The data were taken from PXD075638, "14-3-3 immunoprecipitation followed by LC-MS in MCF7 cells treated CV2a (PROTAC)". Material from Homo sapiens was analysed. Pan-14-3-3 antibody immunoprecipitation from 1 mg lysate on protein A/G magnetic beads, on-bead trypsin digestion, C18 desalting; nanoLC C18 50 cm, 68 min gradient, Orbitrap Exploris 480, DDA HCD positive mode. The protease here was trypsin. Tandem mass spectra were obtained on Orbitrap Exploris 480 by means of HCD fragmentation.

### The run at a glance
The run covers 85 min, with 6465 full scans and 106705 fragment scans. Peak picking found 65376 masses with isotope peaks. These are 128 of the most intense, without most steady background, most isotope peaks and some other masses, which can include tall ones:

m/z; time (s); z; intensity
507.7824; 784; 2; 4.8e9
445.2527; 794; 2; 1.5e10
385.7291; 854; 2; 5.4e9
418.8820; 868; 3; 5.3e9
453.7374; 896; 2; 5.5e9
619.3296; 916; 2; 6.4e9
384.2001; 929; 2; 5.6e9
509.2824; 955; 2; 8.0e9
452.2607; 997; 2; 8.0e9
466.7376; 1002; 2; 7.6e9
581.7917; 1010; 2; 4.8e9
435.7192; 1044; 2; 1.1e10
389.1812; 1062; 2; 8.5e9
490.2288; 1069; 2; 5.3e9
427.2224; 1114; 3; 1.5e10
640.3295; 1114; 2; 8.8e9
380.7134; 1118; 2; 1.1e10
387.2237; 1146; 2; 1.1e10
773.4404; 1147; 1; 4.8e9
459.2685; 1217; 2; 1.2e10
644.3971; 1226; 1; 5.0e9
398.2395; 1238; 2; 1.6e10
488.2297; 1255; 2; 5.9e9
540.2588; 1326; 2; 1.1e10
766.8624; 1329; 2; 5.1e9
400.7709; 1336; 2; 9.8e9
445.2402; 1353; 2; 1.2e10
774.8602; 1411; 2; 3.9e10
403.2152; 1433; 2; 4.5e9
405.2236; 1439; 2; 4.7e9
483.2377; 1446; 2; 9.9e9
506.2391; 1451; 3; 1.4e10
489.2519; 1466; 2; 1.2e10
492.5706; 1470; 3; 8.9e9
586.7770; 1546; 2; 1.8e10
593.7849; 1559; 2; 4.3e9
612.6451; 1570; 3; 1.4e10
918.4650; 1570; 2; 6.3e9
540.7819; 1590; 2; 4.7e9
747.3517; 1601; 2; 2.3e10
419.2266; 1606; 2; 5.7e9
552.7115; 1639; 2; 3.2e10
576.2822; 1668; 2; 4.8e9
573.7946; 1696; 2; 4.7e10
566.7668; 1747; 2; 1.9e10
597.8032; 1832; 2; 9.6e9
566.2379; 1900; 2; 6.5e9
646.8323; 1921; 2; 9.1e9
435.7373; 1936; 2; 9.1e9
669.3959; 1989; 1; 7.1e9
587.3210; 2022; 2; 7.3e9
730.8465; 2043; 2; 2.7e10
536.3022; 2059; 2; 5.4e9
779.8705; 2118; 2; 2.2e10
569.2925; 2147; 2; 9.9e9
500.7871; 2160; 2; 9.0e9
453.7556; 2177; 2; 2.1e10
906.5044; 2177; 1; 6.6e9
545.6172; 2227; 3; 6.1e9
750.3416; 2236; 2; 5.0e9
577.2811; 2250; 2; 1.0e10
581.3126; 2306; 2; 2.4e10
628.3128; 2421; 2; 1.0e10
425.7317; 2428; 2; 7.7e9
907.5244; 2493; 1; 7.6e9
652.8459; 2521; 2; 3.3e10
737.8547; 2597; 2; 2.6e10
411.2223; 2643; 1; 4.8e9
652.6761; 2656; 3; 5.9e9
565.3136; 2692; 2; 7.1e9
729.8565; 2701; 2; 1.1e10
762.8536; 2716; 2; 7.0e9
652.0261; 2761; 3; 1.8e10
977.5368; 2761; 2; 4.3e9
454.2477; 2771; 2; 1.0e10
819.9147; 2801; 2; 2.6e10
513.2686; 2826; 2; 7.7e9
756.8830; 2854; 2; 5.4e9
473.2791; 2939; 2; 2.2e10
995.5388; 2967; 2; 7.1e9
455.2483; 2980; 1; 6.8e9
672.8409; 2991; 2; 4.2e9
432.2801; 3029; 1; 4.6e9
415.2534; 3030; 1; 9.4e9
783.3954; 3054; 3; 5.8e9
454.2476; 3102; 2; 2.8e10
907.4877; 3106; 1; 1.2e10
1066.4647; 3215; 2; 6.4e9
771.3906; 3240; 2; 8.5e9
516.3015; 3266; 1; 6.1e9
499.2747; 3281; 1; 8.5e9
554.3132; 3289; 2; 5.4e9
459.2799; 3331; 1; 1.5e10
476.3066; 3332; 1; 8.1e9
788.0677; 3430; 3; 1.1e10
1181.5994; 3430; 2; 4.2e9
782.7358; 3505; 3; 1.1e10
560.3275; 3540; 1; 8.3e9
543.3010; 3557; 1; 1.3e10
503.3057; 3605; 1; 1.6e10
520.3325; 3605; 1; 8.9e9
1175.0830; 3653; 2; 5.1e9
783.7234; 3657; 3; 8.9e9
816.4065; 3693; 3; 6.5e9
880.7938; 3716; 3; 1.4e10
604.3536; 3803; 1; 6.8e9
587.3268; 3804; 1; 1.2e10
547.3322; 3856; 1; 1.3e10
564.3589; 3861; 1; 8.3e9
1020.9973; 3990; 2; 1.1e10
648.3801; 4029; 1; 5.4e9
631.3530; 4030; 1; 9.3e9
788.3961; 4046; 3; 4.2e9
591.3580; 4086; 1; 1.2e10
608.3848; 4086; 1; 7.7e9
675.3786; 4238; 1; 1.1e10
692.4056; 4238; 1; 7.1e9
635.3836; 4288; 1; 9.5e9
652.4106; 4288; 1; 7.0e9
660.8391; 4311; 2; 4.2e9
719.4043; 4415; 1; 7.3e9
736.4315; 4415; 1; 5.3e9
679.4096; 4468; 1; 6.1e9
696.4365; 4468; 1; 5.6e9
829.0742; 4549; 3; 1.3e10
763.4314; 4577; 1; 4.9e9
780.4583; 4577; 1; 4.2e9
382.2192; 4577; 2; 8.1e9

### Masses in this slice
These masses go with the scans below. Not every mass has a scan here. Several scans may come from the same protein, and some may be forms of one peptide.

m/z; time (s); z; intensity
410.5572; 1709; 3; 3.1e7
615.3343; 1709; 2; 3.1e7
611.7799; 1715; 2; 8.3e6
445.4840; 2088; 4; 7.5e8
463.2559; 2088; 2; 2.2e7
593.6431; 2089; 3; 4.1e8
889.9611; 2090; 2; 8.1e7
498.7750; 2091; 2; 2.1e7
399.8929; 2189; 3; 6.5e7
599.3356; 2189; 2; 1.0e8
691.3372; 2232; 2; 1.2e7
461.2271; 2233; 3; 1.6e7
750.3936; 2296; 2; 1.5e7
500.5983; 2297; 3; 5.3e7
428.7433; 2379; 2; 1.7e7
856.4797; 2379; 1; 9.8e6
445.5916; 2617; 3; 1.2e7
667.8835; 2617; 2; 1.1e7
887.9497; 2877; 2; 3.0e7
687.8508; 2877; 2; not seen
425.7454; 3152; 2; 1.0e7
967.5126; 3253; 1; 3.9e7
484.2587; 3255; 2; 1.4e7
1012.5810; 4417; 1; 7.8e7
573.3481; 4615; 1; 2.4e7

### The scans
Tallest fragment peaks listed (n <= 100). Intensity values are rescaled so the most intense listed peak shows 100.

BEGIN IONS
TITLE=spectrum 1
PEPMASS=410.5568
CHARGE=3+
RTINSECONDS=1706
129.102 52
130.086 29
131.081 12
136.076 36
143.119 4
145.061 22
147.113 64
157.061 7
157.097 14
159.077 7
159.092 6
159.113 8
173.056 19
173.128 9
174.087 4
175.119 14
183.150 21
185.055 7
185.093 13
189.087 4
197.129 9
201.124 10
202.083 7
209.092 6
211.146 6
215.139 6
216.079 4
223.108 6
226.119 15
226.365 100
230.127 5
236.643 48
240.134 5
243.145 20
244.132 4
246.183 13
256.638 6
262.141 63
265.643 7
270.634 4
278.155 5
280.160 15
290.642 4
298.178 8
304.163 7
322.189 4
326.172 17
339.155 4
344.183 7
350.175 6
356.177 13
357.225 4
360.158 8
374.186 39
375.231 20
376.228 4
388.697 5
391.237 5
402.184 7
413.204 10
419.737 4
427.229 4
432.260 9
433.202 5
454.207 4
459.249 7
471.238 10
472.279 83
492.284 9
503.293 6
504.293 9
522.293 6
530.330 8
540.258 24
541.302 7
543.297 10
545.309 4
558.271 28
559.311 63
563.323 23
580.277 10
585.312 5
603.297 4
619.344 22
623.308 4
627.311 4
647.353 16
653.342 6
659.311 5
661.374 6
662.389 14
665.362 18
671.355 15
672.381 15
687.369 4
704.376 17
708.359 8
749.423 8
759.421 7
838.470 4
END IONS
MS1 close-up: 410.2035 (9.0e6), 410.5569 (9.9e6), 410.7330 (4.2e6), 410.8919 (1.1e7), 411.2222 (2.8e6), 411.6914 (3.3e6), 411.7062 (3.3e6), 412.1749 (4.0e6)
Putative IDs:
#1 NKMPSLSPIDK (99%)
Fragment matches: 129.10 y1-H2O | 130.09 y1-NH3 | 147.11 y1 | 157.10 internal PS-CO | 173.13 internal SL-CO | 183.15 internal PI-CO | 185.09 internal PS | 201.12 internal SL | 211.15 internal PI | 226.12 b2-NH3 | 236.64 y4++ | 243.15 b2 | 244.13 y2-H2O | 262.14 y2 | 270.63 b5-H2O++ | 280.16 y5++ | 298.18 internal PSL | 326.17 internal PID | 356.18 b3-H2O | 374.19 b3 | 413.20 internal SPID | 419.74 y8-H2O++ | 454.21 b4-NH3 | 471.24 b4 | 472.28 y4 | 540.26 b5-H2O | 541.30 y5-H2O | 558.27 b5 | 559.31 y5 | 653.34 b6-H2O | 671.36 b6 | 759.42 y7 | 838.47 y8-H2O

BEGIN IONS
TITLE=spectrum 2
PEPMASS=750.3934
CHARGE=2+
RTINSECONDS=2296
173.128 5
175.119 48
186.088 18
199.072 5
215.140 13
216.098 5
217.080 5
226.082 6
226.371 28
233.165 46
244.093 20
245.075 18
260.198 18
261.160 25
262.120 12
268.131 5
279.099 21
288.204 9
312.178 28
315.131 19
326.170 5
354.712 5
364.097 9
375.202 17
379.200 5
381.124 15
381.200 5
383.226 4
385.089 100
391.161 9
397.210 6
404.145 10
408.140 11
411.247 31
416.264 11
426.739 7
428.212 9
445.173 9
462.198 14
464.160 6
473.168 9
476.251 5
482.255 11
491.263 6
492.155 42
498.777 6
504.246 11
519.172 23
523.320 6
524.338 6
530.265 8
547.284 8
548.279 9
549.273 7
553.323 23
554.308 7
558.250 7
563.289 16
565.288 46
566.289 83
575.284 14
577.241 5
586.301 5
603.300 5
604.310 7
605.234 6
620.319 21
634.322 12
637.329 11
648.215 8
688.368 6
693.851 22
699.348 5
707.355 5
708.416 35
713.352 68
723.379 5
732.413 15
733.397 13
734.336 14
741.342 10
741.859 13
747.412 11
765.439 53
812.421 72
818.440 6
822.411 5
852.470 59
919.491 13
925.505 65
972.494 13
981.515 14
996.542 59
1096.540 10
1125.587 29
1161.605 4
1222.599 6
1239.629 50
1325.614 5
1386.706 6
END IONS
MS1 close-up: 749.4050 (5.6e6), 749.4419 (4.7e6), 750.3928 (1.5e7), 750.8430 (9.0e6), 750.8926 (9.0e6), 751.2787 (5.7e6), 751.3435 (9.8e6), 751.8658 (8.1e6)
Putative IDs:
#1 IFNEALVC[Carbamidomethyl]HQIR (99%)
Fragment matches: 175.12 y1 | 233.17 a2 | 261.16 b2 | 288.20 y2 | 315.13 internal NEA | 375.20 b3 | 391.16 internal FNE | 416.26 y3 | 428.21 internal NEAL | 462.20 internal FNEA | 476.25 a4 | 498.78 y8++ | 504.25 b4 | 553.32 y4 | 575.28 b5 | 620.32 y10++ | 688.37 b6 | 693.85 y11++ | 713.35 y5 | 812.42 y6 | 925.51 y7 | 996.54 y8 | 1125.59 y9 | 1222.60 y10-NH3 | 1239.63 y10 | 1386.71 y11

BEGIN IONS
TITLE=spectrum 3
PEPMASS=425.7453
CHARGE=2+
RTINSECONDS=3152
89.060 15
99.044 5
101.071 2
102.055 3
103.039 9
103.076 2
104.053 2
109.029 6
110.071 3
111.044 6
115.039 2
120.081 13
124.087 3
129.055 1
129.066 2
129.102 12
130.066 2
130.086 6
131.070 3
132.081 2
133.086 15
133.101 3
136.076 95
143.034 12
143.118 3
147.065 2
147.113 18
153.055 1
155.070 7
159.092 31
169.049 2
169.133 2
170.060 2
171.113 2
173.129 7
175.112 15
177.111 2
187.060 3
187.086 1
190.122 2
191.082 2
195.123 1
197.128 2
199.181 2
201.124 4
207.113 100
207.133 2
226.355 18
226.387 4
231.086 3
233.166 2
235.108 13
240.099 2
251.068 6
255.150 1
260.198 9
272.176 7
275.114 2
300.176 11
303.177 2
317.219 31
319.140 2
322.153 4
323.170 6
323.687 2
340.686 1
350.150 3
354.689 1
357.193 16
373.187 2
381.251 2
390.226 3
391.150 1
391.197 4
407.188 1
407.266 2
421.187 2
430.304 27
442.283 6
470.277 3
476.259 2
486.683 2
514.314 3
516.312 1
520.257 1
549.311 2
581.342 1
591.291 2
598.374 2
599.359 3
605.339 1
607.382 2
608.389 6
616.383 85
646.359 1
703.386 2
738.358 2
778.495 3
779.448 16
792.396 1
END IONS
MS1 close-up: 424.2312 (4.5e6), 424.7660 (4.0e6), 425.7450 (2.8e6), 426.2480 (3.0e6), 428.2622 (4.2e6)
Putative IDs:
#1 AYWLGLK (99%)
Fragment matches: 129.10 y1-H2O | 130.09 y1-NH3 | 136.08 Y immonium | 143.12 internal LG-CO | 147.11 y1 | 159.09 W immonium | 171.11 internal LG | 207.11 a2 | 235.11 b2 | 260.20 y2 | 317.22 y3 | 322.15 internal YW-CO | 350.15 internal YW | 357.19 internal WLG | 390.23 y6++ | 421.19 b3 | 430.30 y4 | 470.28 internal WLGL | 520.26 internal YWLG | 591.29 b5 | 599.36 y5-NH3 | 616.38 y5 | 779.45 y6

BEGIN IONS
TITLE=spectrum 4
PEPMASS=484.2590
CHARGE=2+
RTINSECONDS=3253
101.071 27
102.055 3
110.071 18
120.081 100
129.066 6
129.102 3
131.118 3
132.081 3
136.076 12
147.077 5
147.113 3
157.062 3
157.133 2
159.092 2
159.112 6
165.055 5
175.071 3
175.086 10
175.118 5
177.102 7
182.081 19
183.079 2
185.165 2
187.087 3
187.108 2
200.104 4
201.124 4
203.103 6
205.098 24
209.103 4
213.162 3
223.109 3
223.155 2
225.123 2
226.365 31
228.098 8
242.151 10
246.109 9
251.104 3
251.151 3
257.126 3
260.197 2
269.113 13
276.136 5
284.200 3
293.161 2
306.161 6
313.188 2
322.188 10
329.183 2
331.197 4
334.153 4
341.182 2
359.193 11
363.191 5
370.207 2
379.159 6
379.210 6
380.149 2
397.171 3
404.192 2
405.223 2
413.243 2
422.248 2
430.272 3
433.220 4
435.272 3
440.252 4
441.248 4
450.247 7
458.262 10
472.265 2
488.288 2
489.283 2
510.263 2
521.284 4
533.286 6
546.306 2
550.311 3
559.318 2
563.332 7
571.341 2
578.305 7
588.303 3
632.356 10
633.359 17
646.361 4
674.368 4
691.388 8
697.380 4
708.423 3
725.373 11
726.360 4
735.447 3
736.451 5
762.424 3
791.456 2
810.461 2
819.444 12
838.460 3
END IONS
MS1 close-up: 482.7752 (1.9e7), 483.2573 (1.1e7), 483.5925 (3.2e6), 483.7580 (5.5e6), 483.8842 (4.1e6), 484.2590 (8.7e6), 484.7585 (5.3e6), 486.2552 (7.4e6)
Putative IDs:
#1 SSALVIQSY (99%)
Fragment matches: 101.07 Q immonium | 136.08 Y immonium | 147.08 a2 | 157.06 b2-H2O | 175.07 b2 | 182.08 y1 | 228.10 b3-H2O | 246.11 b3 | 251.10 y2-H2O | 269.11 y2 | 331.20 a4 | 341.18 b4-H2O | 359.19 b4 | 379.16 y3-H2O | 380.15 y3-NH3 | 397.17 y3 | 440.25 b5-H2O | 458.26 b5 | 510.26 y4 | 571.34 b6

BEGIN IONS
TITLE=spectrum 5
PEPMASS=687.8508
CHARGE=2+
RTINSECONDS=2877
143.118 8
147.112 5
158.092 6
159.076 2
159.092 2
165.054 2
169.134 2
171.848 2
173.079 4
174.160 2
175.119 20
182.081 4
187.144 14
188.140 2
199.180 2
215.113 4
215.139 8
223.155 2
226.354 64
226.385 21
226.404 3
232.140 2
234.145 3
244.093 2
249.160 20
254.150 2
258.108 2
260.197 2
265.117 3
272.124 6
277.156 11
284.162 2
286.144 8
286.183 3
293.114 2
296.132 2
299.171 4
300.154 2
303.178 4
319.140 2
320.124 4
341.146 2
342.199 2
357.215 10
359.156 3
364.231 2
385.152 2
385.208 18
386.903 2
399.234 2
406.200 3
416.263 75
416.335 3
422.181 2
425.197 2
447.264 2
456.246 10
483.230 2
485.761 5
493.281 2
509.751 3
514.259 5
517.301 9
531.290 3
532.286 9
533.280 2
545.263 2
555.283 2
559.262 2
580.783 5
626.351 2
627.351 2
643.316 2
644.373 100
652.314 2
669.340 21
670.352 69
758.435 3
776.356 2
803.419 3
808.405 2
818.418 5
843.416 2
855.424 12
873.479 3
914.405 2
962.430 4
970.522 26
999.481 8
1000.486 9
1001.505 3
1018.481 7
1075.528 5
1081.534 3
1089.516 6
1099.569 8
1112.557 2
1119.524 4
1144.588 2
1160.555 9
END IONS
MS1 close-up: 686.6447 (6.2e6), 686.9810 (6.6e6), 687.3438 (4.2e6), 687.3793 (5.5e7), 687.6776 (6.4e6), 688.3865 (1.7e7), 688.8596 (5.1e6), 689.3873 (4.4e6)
Putative IDs:
#1 TIAAYWHGTQAR (98%)
Fragment matches: 158.09 y1-NH3 | 159.09 W immonium | 175.12 y1 | 187.14 a2 | 215.14 b2 | 357.22 b4 | 509.75 y8++ | 532.29 y5 | 545.26 y9++ | 580.78 y10++ | 652.31 y6-NH3 | 669.34 y6 | 843.42 b7 | 855.42 y7 | 1000.49 y8-H2O | 1018.48 y8 | 1089.52 y9 | 1160.56 y10

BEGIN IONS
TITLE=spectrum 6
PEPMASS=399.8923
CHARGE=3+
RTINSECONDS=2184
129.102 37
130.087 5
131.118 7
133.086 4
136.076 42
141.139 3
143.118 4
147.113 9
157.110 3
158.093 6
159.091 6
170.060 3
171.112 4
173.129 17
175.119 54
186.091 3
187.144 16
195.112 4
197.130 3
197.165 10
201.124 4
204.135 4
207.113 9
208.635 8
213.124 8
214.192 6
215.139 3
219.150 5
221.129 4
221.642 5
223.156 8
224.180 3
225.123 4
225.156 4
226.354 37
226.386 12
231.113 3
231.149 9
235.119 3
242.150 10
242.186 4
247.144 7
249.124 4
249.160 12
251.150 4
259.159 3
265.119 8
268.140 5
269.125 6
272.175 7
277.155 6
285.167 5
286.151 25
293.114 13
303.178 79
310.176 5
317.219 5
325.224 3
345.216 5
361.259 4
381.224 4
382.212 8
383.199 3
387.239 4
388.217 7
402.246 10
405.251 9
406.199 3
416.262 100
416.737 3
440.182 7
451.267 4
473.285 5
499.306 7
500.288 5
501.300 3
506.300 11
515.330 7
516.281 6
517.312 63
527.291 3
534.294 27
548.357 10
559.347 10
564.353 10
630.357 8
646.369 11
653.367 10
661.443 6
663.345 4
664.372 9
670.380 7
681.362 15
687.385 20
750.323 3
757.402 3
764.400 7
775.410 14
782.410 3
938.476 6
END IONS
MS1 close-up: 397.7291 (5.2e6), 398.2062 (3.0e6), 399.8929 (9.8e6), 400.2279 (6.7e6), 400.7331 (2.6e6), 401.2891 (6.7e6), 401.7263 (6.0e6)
Putative IDs:
#1 KIYEFTLQR (99%)
Fragment matches: 136.08 Y immonium | 157.11 y1-H2O | 158.09 y1-NH3 | 175.12 y1 | 187.14 internal TL-CO | 197.13 internal TL-H2O | 208.64 y3++ | 214.19 a2 | 215.14 internal TL | 221.13 internal FT-CO | 231.11 internal FT-H2O | 242.15 internal LQ | 242.19 b2 | 249.12 internal FT | 249.16 internal IY-CO | 259.16 y4++ | 265.12 internal YE-CO | 277.16 internal IY | 285.17 y2-H2O | 286.15 y2-NH3 | 293.11 internal YE | 303.18 y2 | 383.20 b6-NH3++ | 387.24 b3-H2O | 405.25 b3 | 406.20 internal IYE | 416.26 y3 | 440.18 internal YEF | 500.29 y4-NH3 | 506.30 a4 | 516.28 b4-H2O | 517.31 y4 | 534.29 b4 | 646.37 y5-H2O | 653.37 a5 | 663.35 b5-H2O | 664.37 y5 | 681.36 b5 | 764.40 b6-H2O | 775.41 y6-H2O | 782.41 b6 | 938.48 y7-H2O

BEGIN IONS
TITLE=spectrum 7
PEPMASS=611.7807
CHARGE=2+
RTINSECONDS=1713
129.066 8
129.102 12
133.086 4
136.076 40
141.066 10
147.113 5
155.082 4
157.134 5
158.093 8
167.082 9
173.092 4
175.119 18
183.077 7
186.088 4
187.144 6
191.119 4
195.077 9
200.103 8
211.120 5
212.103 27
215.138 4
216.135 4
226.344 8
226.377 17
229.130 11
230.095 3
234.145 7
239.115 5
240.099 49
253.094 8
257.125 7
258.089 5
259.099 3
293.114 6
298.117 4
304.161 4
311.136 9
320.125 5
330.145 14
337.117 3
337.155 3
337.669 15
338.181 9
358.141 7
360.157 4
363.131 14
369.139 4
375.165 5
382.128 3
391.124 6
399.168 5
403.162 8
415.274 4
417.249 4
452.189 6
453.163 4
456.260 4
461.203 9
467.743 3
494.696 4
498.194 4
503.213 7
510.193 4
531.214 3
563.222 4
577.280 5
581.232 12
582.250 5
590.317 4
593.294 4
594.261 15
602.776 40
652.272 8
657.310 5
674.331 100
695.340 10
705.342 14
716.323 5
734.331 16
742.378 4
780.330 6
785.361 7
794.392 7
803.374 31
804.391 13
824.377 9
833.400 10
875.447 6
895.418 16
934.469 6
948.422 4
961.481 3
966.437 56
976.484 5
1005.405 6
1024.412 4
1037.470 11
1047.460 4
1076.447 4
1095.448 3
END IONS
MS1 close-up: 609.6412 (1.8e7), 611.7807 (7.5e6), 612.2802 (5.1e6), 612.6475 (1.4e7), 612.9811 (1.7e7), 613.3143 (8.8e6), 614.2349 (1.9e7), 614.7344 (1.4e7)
Putative IDs:
#1 [Carbamidomethyl]-QAYEPC[Carbamidomethyl]LER (75%)
#2 another sequence or form (25%)
Fragment matches: 136.08 Y immonium | 158.09 a1 | 175.12 y1 | 186.09 b1 | 229.13 a2 | 239.12 b2-H2O | 240.10 b2-NH3 | 257.13 b2 | 293.11 internal YE | 304.16 y2 | 337.67 y5++ | 403.16 b3-NH3 | 417.25 y3 | 461.20 internal AYEP | 577.28 y4 | 602.78 precursor-H2O++ | 657.31 y5-NH3 | 674.33 y5 | 785.36 y6-H2O | 803.37 y6 | 948.42 y7-H2O | 966.44 y7 | 1037.47 y8

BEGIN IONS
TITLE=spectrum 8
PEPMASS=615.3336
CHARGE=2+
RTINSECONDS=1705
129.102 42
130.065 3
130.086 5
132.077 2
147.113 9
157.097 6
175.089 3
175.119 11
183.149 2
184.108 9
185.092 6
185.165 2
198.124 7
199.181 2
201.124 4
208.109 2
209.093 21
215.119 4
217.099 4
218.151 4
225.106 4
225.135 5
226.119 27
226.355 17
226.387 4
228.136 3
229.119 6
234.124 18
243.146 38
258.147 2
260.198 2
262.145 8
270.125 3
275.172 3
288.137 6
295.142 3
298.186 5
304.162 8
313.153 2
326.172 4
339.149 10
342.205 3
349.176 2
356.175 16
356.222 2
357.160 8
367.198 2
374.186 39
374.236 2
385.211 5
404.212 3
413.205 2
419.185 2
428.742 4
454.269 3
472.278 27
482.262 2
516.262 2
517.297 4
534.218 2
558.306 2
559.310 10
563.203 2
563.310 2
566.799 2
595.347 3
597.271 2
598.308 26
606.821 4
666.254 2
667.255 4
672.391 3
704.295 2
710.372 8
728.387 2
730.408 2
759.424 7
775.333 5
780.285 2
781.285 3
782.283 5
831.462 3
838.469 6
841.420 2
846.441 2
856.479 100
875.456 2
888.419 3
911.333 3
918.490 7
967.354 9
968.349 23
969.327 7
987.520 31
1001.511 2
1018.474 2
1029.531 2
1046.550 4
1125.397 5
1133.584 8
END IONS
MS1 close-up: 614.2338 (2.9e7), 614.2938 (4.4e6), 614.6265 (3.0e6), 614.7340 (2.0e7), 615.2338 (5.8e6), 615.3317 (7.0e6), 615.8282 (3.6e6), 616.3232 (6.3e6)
The same neutral mass as scan 1, at another charge and at about the same time. Shared peaks include that scan's b2, b3, y1, y4, y5 and y7.
Putative IDs:
#1 NKMPSLSPIDK (99%)
Fragment matches: 129.10 y1-H2O | 130.09 y1-NH3 | 147.11 y1 | 157.10 internal PS-CO | 185.09 internal PS | 201.12 internal SL | 225.14 b2-H2O | 226.12 b2-NH3 | 229.12 internal ID | 243.15 b2 | 326.17 internal PID | 356.18 b3-H2O | 357.16 b3-NH3 | 374.19 b3 | 385.21 internal PSLS | 413.21 internal SPID | 428.74 y8++ | 454.27 y4-H2O | 472.28 y4 | 482.26 internal PSLSP | 558.31 y10++ | 559.31 y5 | 595.35 internal PSLSPI | 606.82 precursor-NH3++ | 672.39 y6 | 759.42 y7 | 838.47 y8-H2O | 856.48 y8 | 987.52 y9

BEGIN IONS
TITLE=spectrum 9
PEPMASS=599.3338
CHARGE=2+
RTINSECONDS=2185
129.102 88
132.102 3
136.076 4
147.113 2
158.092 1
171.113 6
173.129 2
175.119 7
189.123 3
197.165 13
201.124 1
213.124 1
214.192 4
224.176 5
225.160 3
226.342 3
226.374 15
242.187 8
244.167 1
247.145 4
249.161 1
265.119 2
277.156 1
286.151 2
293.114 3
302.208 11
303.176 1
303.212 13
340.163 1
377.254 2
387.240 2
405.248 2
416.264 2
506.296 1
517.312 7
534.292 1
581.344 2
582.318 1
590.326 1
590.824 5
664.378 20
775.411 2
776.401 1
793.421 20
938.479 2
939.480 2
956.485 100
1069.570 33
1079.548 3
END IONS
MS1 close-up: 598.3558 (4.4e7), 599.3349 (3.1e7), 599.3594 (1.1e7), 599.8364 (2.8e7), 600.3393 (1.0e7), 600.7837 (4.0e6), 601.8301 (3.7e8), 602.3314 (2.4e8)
Same neutral mass as scan 6, at another charge and at about the same time. Recurring here: that scan's b2, b3, b4, y1, y2, y3, y4 and y5.
Putative IDs:
#1 KIYEFTLQR (99%)
Fragment matches: 136.08 Y immonium | 158.09 y1-NH3 | 175.12 y1 | 214.19 a2 | 224.18 b2-H2O | 225.16 b2-NH3 | 242.19 b2 | 249.16 internal IY-CO | 265.12 internal YE-CO | 277.16 internal IY | 286.15 y2-NH3 | 293.11 internal YE | 303.18 y2 | 377.25 a3 | 387.24 b3-H2O | 405.25 b3 | 416.26 y3 | 506.30 a4 | 517.31 y4 | 534.29 b4 | 590.33 precursor-H2O++ | 590.82 precursor-NH3++ | 664.38 y5 | 775.41 y6-H2O | 776.40 y6-NH3 | 793.42 y6 | 938.48 y7-H2O | 939.48 y7-H2O iso1 | 956.49 y7 | 1069.57 y8

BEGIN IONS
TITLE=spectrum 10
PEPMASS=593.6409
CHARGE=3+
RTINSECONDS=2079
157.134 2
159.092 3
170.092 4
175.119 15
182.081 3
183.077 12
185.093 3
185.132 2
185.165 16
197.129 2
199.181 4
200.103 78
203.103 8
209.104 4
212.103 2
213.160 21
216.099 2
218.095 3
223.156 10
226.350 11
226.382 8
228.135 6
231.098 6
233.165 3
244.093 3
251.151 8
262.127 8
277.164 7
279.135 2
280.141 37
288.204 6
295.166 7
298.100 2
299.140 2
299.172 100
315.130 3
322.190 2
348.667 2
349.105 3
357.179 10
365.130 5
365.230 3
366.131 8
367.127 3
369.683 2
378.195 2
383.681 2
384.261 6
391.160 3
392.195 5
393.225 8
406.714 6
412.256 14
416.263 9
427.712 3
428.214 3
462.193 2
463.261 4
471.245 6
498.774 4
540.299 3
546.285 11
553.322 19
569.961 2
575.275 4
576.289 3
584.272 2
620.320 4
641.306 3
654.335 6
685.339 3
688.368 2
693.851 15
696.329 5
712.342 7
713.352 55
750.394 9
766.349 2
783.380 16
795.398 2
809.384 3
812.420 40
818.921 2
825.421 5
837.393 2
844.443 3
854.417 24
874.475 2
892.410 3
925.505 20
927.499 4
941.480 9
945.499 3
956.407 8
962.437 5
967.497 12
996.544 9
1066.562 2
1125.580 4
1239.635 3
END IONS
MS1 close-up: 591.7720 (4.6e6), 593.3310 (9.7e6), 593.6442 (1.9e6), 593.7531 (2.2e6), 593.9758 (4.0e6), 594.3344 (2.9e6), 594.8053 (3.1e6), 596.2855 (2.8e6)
Compared with scan 2, this peptide measures about 279.13 Da heavier. The peaks in common include scan 2's y6, y7, y8, y8++, y9, y10, y10++ and y11++. Moved by the same mass: scan 2's b2 to 540.30 (b5 here), b3 to 654.34 (b6 here), b4 to 783.38 (b7 here), b5 to 854.42 (b8 here), b6 to 967.50 (b9 here).
Putative IDs:
#1 AAHIFNEALVC[Carbamidomethyl]HQIR (99%)
Fragment matches: 175.12 y1 | 185.17 internal LV-CO | 209.10 internal AH | 213.16 internal LV | 216.10 internal NE-CO | 223.16 internal HI-CO | 244.09 internal NE | 251.15 internal HI | 262.13 b3-H2O | 277.16 y4++ | 280.14 b3 | 288.20 y2 | 298.10 internal C[Carbamidomethyl]H | 315.13 internal NEA | 322.19 internal AHI | 348.67 y5-NH3++ | 357.18 y5++ | 365.23 a4 | 383.68 b7-NH3++ | 391.16 internal FNE | 392.20 b7++ | 393.23 b4 | 406.71 y6++ | 416.26 y3 | 427.71 b8++ | 428.21 internal NEAL | 463.26 y7++ | 498.77 y8++ | 540.30 b5 | 546.29 y13+++ | 553.32 y4 | 569.96 y14+++ | 620.32 y10++ | 654.34 b6 | 685.34 y11-NH3++ | 693.85 y11++ | 696.33 y5-NH3 | 713.35 y5 | 750.39 y12++ | 766.35 b7-NH3 | 783.38 b7 | 795.40 y6-NH3 | 812.42 y6 | 818.92 y13++ | 837.39 b8-NH3 | 854.42 b8 | 925.51 y7 | 967.50 b9 | 996.54 y8 | 1066.56 b10 | 1125.58 y9 | 1239.64 y10

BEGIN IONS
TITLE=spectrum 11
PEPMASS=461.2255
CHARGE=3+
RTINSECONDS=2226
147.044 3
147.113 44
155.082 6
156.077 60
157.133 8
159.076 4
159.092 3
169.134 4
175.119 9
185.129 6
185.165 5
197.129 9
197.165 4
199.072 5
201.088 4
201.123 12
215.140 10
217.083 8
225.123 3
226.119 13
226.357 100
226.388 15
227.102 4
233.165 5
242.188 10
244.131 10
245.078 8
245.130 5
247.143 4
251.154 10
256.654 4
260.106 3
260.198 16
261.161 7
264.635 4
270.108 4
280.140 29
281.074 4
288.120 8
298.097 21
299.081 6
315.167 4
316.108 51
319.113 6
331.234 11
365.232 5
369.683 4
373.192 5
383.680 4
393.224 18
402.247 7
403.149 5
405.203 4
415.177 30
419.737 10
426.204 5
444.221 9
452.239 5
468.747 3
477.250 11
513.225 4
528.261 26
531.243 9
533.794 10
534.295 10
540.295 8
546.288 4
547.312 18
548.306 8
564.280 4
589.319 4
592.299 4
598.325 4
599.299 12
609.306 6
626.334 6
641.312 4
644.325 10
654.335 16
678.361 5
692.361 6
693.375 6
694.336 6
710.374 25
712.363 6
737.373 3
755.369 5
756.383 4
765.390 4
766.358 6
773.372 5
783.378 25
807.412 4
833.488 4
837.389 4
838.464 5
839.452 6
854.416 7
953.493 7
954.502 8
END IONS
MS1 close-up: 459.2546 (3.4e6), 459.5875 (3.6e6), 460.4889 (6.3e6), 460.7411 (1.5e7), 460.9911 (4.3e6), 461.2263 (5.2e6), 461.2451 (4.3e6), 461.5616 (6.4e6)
Compared with scan 10, the neutral mass is about 397.25 Da lighter. The peaks in common include that scan's b3, b4, b5, b6, b7 and b8. Moved by the same mass, divided by the ion's charge: scan 10's y4 to 156.08 (y1 here), y5 to 316.11 (y2 here), y6 to 415.18 (y3 here), y7 to 528.26 (y4 here), y7++ to 264.64 (y4++ here).
Putative IDs:
#1 AAHIFNEALVC[Carbamidomethyl]H (99%)
Fragment matches: 156.08 y1 | 264.64 y4++ | 280.14 b3 | 298.10 y2-H2O | 316.11 y2 | 365.23 a4 | 373.19 internal LVC[Carbamidomethyl] | 383.68 b7-NH3++ | 393.22 b4 | 415.18 y3 | 528.26 y4 | 533.79 b10++ | 534.30 b10++ iso1 | 540.30 b5 | 599.30 y5 | 654.34 b6 | 766.36 b7-NH3 | 783.38 b7 | 837.39 b8-NH3 | 854.42 b8

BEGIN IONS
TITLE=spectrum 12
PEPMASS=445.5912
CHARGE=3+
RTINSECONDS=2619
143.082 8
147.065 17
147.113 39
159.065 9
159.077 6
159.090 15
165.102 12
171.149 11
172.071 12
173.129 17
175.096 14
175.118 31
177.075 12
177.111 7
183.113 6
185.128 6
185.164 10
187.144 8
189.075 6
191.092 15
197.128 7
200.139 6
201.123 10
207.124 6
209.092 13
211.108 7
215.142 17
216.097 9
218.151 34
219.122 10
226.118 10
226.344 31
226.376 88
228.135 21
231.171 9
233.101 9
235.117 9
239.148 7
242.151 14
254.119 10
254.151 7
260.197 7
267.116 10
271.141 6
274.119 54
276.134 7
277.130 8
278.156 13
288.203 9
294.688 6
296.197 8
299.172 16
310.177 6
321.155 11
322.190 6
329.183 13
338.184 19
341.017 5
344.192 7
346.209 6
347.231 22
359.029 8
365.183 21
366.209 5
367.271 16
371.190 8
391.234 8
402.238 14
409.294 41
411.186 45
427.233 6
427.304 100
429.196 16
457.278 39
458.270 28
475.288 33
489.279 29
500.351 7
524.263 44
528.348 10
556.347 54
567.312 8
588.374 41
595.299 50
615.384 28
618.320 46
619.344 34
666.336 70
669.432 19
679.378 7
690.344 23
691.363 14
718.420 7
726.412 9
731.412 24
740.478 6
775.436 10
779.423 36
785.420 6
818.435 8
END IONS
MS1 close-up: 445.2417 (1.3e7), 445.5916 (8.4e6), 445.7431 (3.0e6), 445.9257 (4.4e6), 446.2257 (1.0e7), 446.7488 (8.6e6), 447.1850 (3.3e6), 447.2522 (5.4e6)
Putative IDs:
#1 KSQIVIAAWYR (99%)
Fragment matches: 159.09 W immonium | 175.12 y1 | 254.12 y3-NH3++ | 321.16 y2-NH3 | 329.18 internal SQI | 338.18 y2 | 344.19 b3 | 457.28 b4 | 524.26 y3 | 528.35 a5 | 556.35 b5 | 595.30 y4 | 666.34 y5 | 669.43 b6 | 779.42 y6

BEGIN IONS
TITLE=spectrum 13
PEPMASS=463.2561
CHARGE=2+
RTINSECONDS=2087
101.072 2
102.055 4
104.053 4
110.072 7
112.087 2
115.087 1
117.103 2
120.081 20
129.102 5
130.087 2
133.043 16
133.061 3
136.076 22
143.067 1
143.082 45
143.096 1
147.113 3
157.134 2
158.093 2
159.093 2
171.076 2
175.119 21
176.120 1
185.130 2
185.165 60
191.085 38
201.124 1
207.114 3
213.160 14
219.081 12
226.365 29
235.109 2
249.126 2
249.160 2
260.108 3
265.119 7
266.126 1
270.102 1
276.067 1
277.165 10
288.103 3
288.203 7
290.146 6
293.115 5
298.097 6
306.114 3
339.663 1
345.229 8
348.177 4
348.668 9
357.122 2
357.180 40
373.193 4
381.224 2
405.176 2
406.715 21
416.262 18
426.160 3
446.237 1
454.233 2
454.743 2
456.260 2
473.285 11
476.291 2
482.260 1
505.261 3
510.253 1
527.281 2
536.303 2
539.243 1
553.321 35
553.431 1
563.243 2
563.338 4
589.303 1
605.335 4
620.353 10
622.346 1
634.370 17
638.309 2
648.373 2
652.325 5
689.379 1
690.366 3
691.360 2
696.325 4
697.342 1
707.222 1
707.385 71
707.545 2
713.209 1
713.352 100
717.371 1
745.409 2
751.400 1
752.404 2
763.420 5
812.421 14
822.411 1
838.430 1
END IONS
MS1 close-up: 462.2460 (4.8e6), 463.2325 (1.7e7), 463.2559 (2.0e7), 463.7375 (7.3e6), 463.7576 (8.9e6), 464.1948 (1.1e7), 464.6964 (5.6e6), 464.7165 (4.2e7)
Relative to scan 2, the neutral mass is about 574.27 Da lighter. Recurring here: scan 2's y1, y2, y3, y4, y5 and y6. Moved by the same mass, divided by the ion's charge: scan 2's y11++ to 406.72 (y6++ here).
Putative IDs:
#1 LVC[Carbamidomethyl]HQIR (99%)
Fragment matches: 101.07 Q immonium | 110.07 H immonium | 112.09 R-NH3 immonium | 133.04 C(cam) immonium | 158.09 y1-NH3 | 175.12 y1 | 176.12 y1 iso1 | 185.17 a2 | 213.16 b2 | 260.11 internal VC[Carbamidomethyl] | 266.13 internal HQ | 270.10 internal C[Carbamidomethyl]H-CO | 277.17 y4++ | 288.20 y2 | 298.10 internal C[Carbamidomethyl]H | 348.67 y5-NH3++ | 357.18 y5++ | 373.19 b3 | 406.72 y6++ | 416.26 y3 | 426.16 internal C[Carbamidomethyl]HQ | 454.74 precursor-NH3++ | 510.25 b4 | 539.24 internal C[Carbamidomethyl]HQI | 553.32 y4 | 638.31 b5 | 696.33 y5-NH3 | 713.35 y5 | 751.40 b6 | 812.42 y6

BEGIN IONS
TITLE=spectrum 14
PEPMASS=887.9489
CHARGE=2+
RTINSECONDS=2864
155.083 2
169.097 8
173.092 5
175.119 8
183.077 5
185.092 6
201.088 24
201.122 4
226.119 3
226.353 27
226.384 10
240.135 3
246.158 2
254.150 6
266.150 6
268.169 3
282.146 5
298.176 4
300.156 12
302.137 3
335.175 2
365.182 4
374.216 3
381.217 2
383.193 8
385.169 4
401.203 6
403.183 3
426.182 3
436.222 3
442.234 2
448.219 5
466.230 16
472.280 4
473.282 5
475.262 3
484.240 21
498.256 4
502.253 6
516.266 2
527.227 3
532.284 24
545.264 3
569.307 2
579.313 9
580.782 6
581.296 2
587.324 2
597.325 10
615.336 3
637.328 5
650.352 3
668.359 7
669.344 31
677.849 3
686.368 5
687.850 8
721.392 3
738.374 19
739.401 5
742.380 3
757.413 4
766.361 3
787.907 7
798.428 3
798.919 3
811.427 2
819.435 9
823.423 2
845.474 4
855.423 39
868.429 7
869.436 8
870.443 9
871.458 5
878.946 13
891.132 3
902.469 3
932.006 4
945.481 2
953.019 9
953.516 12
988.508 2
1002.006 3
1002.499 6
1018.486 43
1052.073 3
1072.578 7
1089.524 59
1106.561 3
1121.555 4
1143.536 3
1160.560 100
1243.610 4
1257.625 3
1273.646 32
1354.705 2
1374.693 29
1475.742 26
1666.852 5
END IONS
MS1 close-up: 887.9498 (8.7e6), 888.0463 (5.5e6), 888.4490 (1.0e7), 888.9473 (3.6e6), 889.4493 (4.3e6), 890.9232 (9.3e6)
Against scan 5, the neutral mass is about 400.20 Da heavier. Recurring here: that scan's y5, y6, y7, y8, y9, y9++, y10 and y10++. Shifted by that mass: scan 5's b2 to 615.34 (b6 here), b4 to 757.41 (b8 here), b7 to 1243.61 (b11 here).
Putative IDs:
#1 EAVTTIAAYWHGTQAR (99%)
Fragment matches: 173.09 a2 | 175.12 y1 | 183.08 b2-H2O | 201.09 b2 | 201.12 internal VT | 246.16 y2 | 282.15 b3-H2O | 300.16 b3 | 374.22 y3 | 383.19 b4-H2O | 401.20 b4 | 475.26 y4 | 484.24 b5-H2O | 502.25 b5 | 532.28 y5 | 545.26 y9++ | 580.78 y10++ | 597.33 b6-H2O | 615.34 b6 | 637.33 y11++ | 668.36 b7-H2O | 669.34 y6 | 686.37 b7 | 687.85 y12++ | 738.37 y13++ | 739.40 b8-H2O | 757.41 b8 | 787.91 y14++ | 823.42 y15++ | 855.42 y7 | 878.95 precursor-H2O++ | 902.47 b9-H2O | 1018.49 y8 | 1089.52 y9 | 1106.56 b10 | 1143.54 y10-NH3 | 1160.56 y10 | 1243.61 b11 | 1273.65 y11 | 1374.69 y12 | 1475.74 y13

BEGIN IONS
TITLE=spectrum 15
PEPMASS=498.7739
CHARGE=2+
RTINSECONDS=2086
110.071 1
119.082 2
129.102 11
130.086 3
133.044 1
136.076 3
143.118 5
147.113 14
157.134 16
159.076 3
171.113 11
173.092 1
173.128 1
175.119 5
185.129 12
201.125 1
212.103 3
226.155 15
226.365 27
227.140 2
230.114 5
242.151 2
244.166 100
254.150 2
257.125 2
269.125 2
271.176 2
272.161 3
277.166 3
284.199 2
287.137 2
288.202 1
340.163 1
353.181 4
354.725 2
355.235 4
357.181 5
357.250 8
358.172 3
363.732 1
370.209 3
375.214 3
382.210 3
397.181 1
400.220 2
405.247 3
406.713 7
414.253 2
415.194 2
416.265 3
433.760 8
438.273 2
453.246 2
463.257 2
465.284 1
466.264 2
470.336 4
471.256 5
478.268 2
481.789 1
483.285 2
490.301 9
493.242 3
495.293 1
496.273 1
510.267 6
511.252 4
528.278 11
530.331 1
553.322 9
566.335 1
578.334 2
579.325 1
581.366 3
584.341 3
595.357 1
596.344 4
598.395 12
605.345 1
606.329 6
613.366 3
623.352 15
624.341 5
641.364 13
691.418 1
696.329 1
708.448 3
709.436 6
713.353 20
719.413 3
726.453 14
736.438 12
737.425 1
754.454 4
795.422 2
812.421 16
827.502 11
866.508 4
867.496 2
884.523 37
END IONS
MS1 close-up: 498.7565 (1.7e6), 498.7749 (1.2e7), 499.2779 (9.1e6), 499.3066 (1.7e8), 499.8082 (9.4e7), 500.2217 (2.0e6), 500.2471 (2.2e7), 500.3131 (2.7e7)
Against scan 13, this peptide measures about 71.04 Da heavier. Shared peaks include scan 13's y2, y3, y4, y4++, y5, y5++, y6 and y6++. Moved by the same mass: that scan's b2 to 284.20 (b3 here).
Putative IDs:
#1 ALVC[Carbamidomethyl]HQIR (99%)
Fragment matches: 110.07 H immonium | 133.04 C(cam) immonium | 157.13 a2 | 175.12 y1 | 185.13 b2 | 271.18 y2-NH3 | 277.17 y4++ | 284.20 b3 | 288.20 y2 | 357.18 y5++ | 406.71 y6++ | 416.27 y3 | 463.26 y7++ | 553.32 y4 | 696.33 y5-NH3 | 713.35 y5 | 812.42 y6

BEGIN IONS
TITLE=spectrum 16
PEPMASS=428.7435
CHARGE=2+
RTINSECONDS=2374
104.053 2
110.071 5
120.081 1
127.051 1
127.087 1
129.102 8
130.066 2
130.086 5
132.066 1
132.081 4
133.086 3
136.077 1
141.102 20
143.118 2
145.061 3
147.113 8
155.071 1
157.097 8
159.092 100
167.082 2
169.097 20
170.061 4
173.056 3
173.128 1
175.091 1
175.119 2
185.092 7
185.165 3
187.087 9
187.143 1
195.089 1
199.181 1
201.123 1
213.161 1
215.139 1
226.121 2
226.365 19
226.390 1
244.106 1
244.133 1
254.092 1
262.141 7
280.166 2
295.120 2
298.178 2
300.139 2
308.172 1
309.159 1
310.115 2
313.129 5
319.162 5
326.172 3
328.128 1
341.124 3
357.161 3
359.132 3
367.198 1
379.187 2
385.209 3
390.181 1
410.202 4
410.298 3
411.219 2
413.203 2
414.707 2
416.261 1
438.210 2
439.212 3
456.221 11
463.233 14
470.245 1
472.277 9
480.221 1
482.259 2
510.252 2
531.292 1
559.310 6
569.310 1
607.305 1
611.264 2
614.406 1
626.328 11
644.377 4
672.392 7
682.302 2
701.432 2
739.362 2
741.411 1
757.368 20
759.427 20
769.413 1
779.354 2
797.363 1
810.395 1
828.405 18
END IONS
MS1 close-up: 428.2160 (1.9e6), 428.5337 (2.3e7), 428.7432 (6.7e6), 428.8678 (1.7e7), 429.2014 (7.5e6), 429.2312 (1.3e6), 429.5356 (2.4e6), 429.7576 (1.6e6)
Relative to scan 1, the neutral mass is about 373.18 Da lighter. The peaks in common include that scan's y1, y2, y4, y5 and y7. Shifted by that mass: that scan's b5 to 185.09 (b2 here), b6 to 298.18 (b3 here).
Putative IDs:
#1 PSLSPIDK (99%)
Fragment matches: 129.10 y1-H2O | 130.09 y1-NH3 | 147.11 y1 | 157.10 a2 | 167.08 b2-H2O | 185.09 b2 | 262.14 y2 | 280.17 b3-H2O | 298.18 b3 | 367.20 b4-H2O | 385.21 b4 | 472.28 y4 | 482.26 b5 | 559.31 y5 | 672.39 y6 | 741.41 y7-H2O | 759.43 y7

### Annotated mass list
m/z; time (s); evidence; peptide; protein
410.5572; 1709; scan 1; NKMPSLSPIDK; MYO1B
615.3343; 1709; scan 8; NKMPSLSPIDK; MYO1B
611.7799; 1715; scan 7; [Carbamidomethyl]-QAYEPC[Carbamidomethyl]LER (uncertain); MYO1B, if the peptide is right
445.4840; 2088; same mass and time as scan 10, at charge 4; AAHIFNEALVC[Carbamidomethyl]HQIR; MYO1B
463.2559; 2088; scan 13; LVC[Carbamidomethyl]HQIR; MYO1B
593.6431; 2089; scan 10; AAHIFNEALVC[Carbamidomethyl]HQIR; MYO1B
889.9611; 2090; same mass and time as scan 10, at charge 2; AAHIFNEALVC[Carbamidomethyl]HQIR; MYO1B
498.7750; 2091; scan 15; ALVC[Carbamidomethyl]HQIR; MYO1B
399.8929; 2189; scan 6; KIYEFTLQR; MYO1B
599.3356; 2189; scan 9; KIYEFTLQR; MYO1B
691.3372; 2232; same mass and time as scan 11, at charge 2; AAHIFNEALVC[Carbamidomethyl]H; MYO1B
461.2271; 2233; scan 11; AAHIFNEALVC[Carbamidomethyl]H; MYO1B
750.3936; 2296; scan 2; IFNEALVC[Carbamidomethyl]HQIR; MYO1B
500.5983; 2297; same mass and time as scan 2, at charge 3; IFNEALVC[Carbamidomethyl]HQIR; MYO1B
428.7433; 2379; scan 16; PSLSPIDK; MYO1B
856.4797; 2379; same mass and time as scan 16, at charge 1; PSLSPIDK; MYO1B
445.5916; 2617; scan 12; KSQIVIAAWYR; MYO1B
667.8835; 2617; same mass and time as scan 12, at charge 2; KSQIVIAAWYR; MYO1B
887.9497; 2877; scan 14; EAVTTIAAYWHGTQAR; MYO1B
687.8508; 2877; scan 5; TIAAYWHGTQAR; MYO1B
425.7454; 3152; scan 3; AYWLGLK; MYO1B
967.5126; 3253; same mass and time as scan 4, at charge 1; SSALVIQSY; MYO1B
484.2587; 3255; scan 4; SSALVIQSY; MYO1B
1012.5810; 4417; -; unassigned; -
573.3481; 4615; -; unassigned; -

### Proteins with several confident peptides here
- Scans 1, 2, 3, 4, 5, 6, 8, 9, 10, 11, 12, 13, 14, 15 and 16: 13 peptides of Unconventional myosin-Ib (MYO1B, O43795). These scans cover residues 603-617, 729-739, 752-760, 781-796, 846-852, 868-876 and 887-897 of its 1136 residues. Scan 7 may belong here too.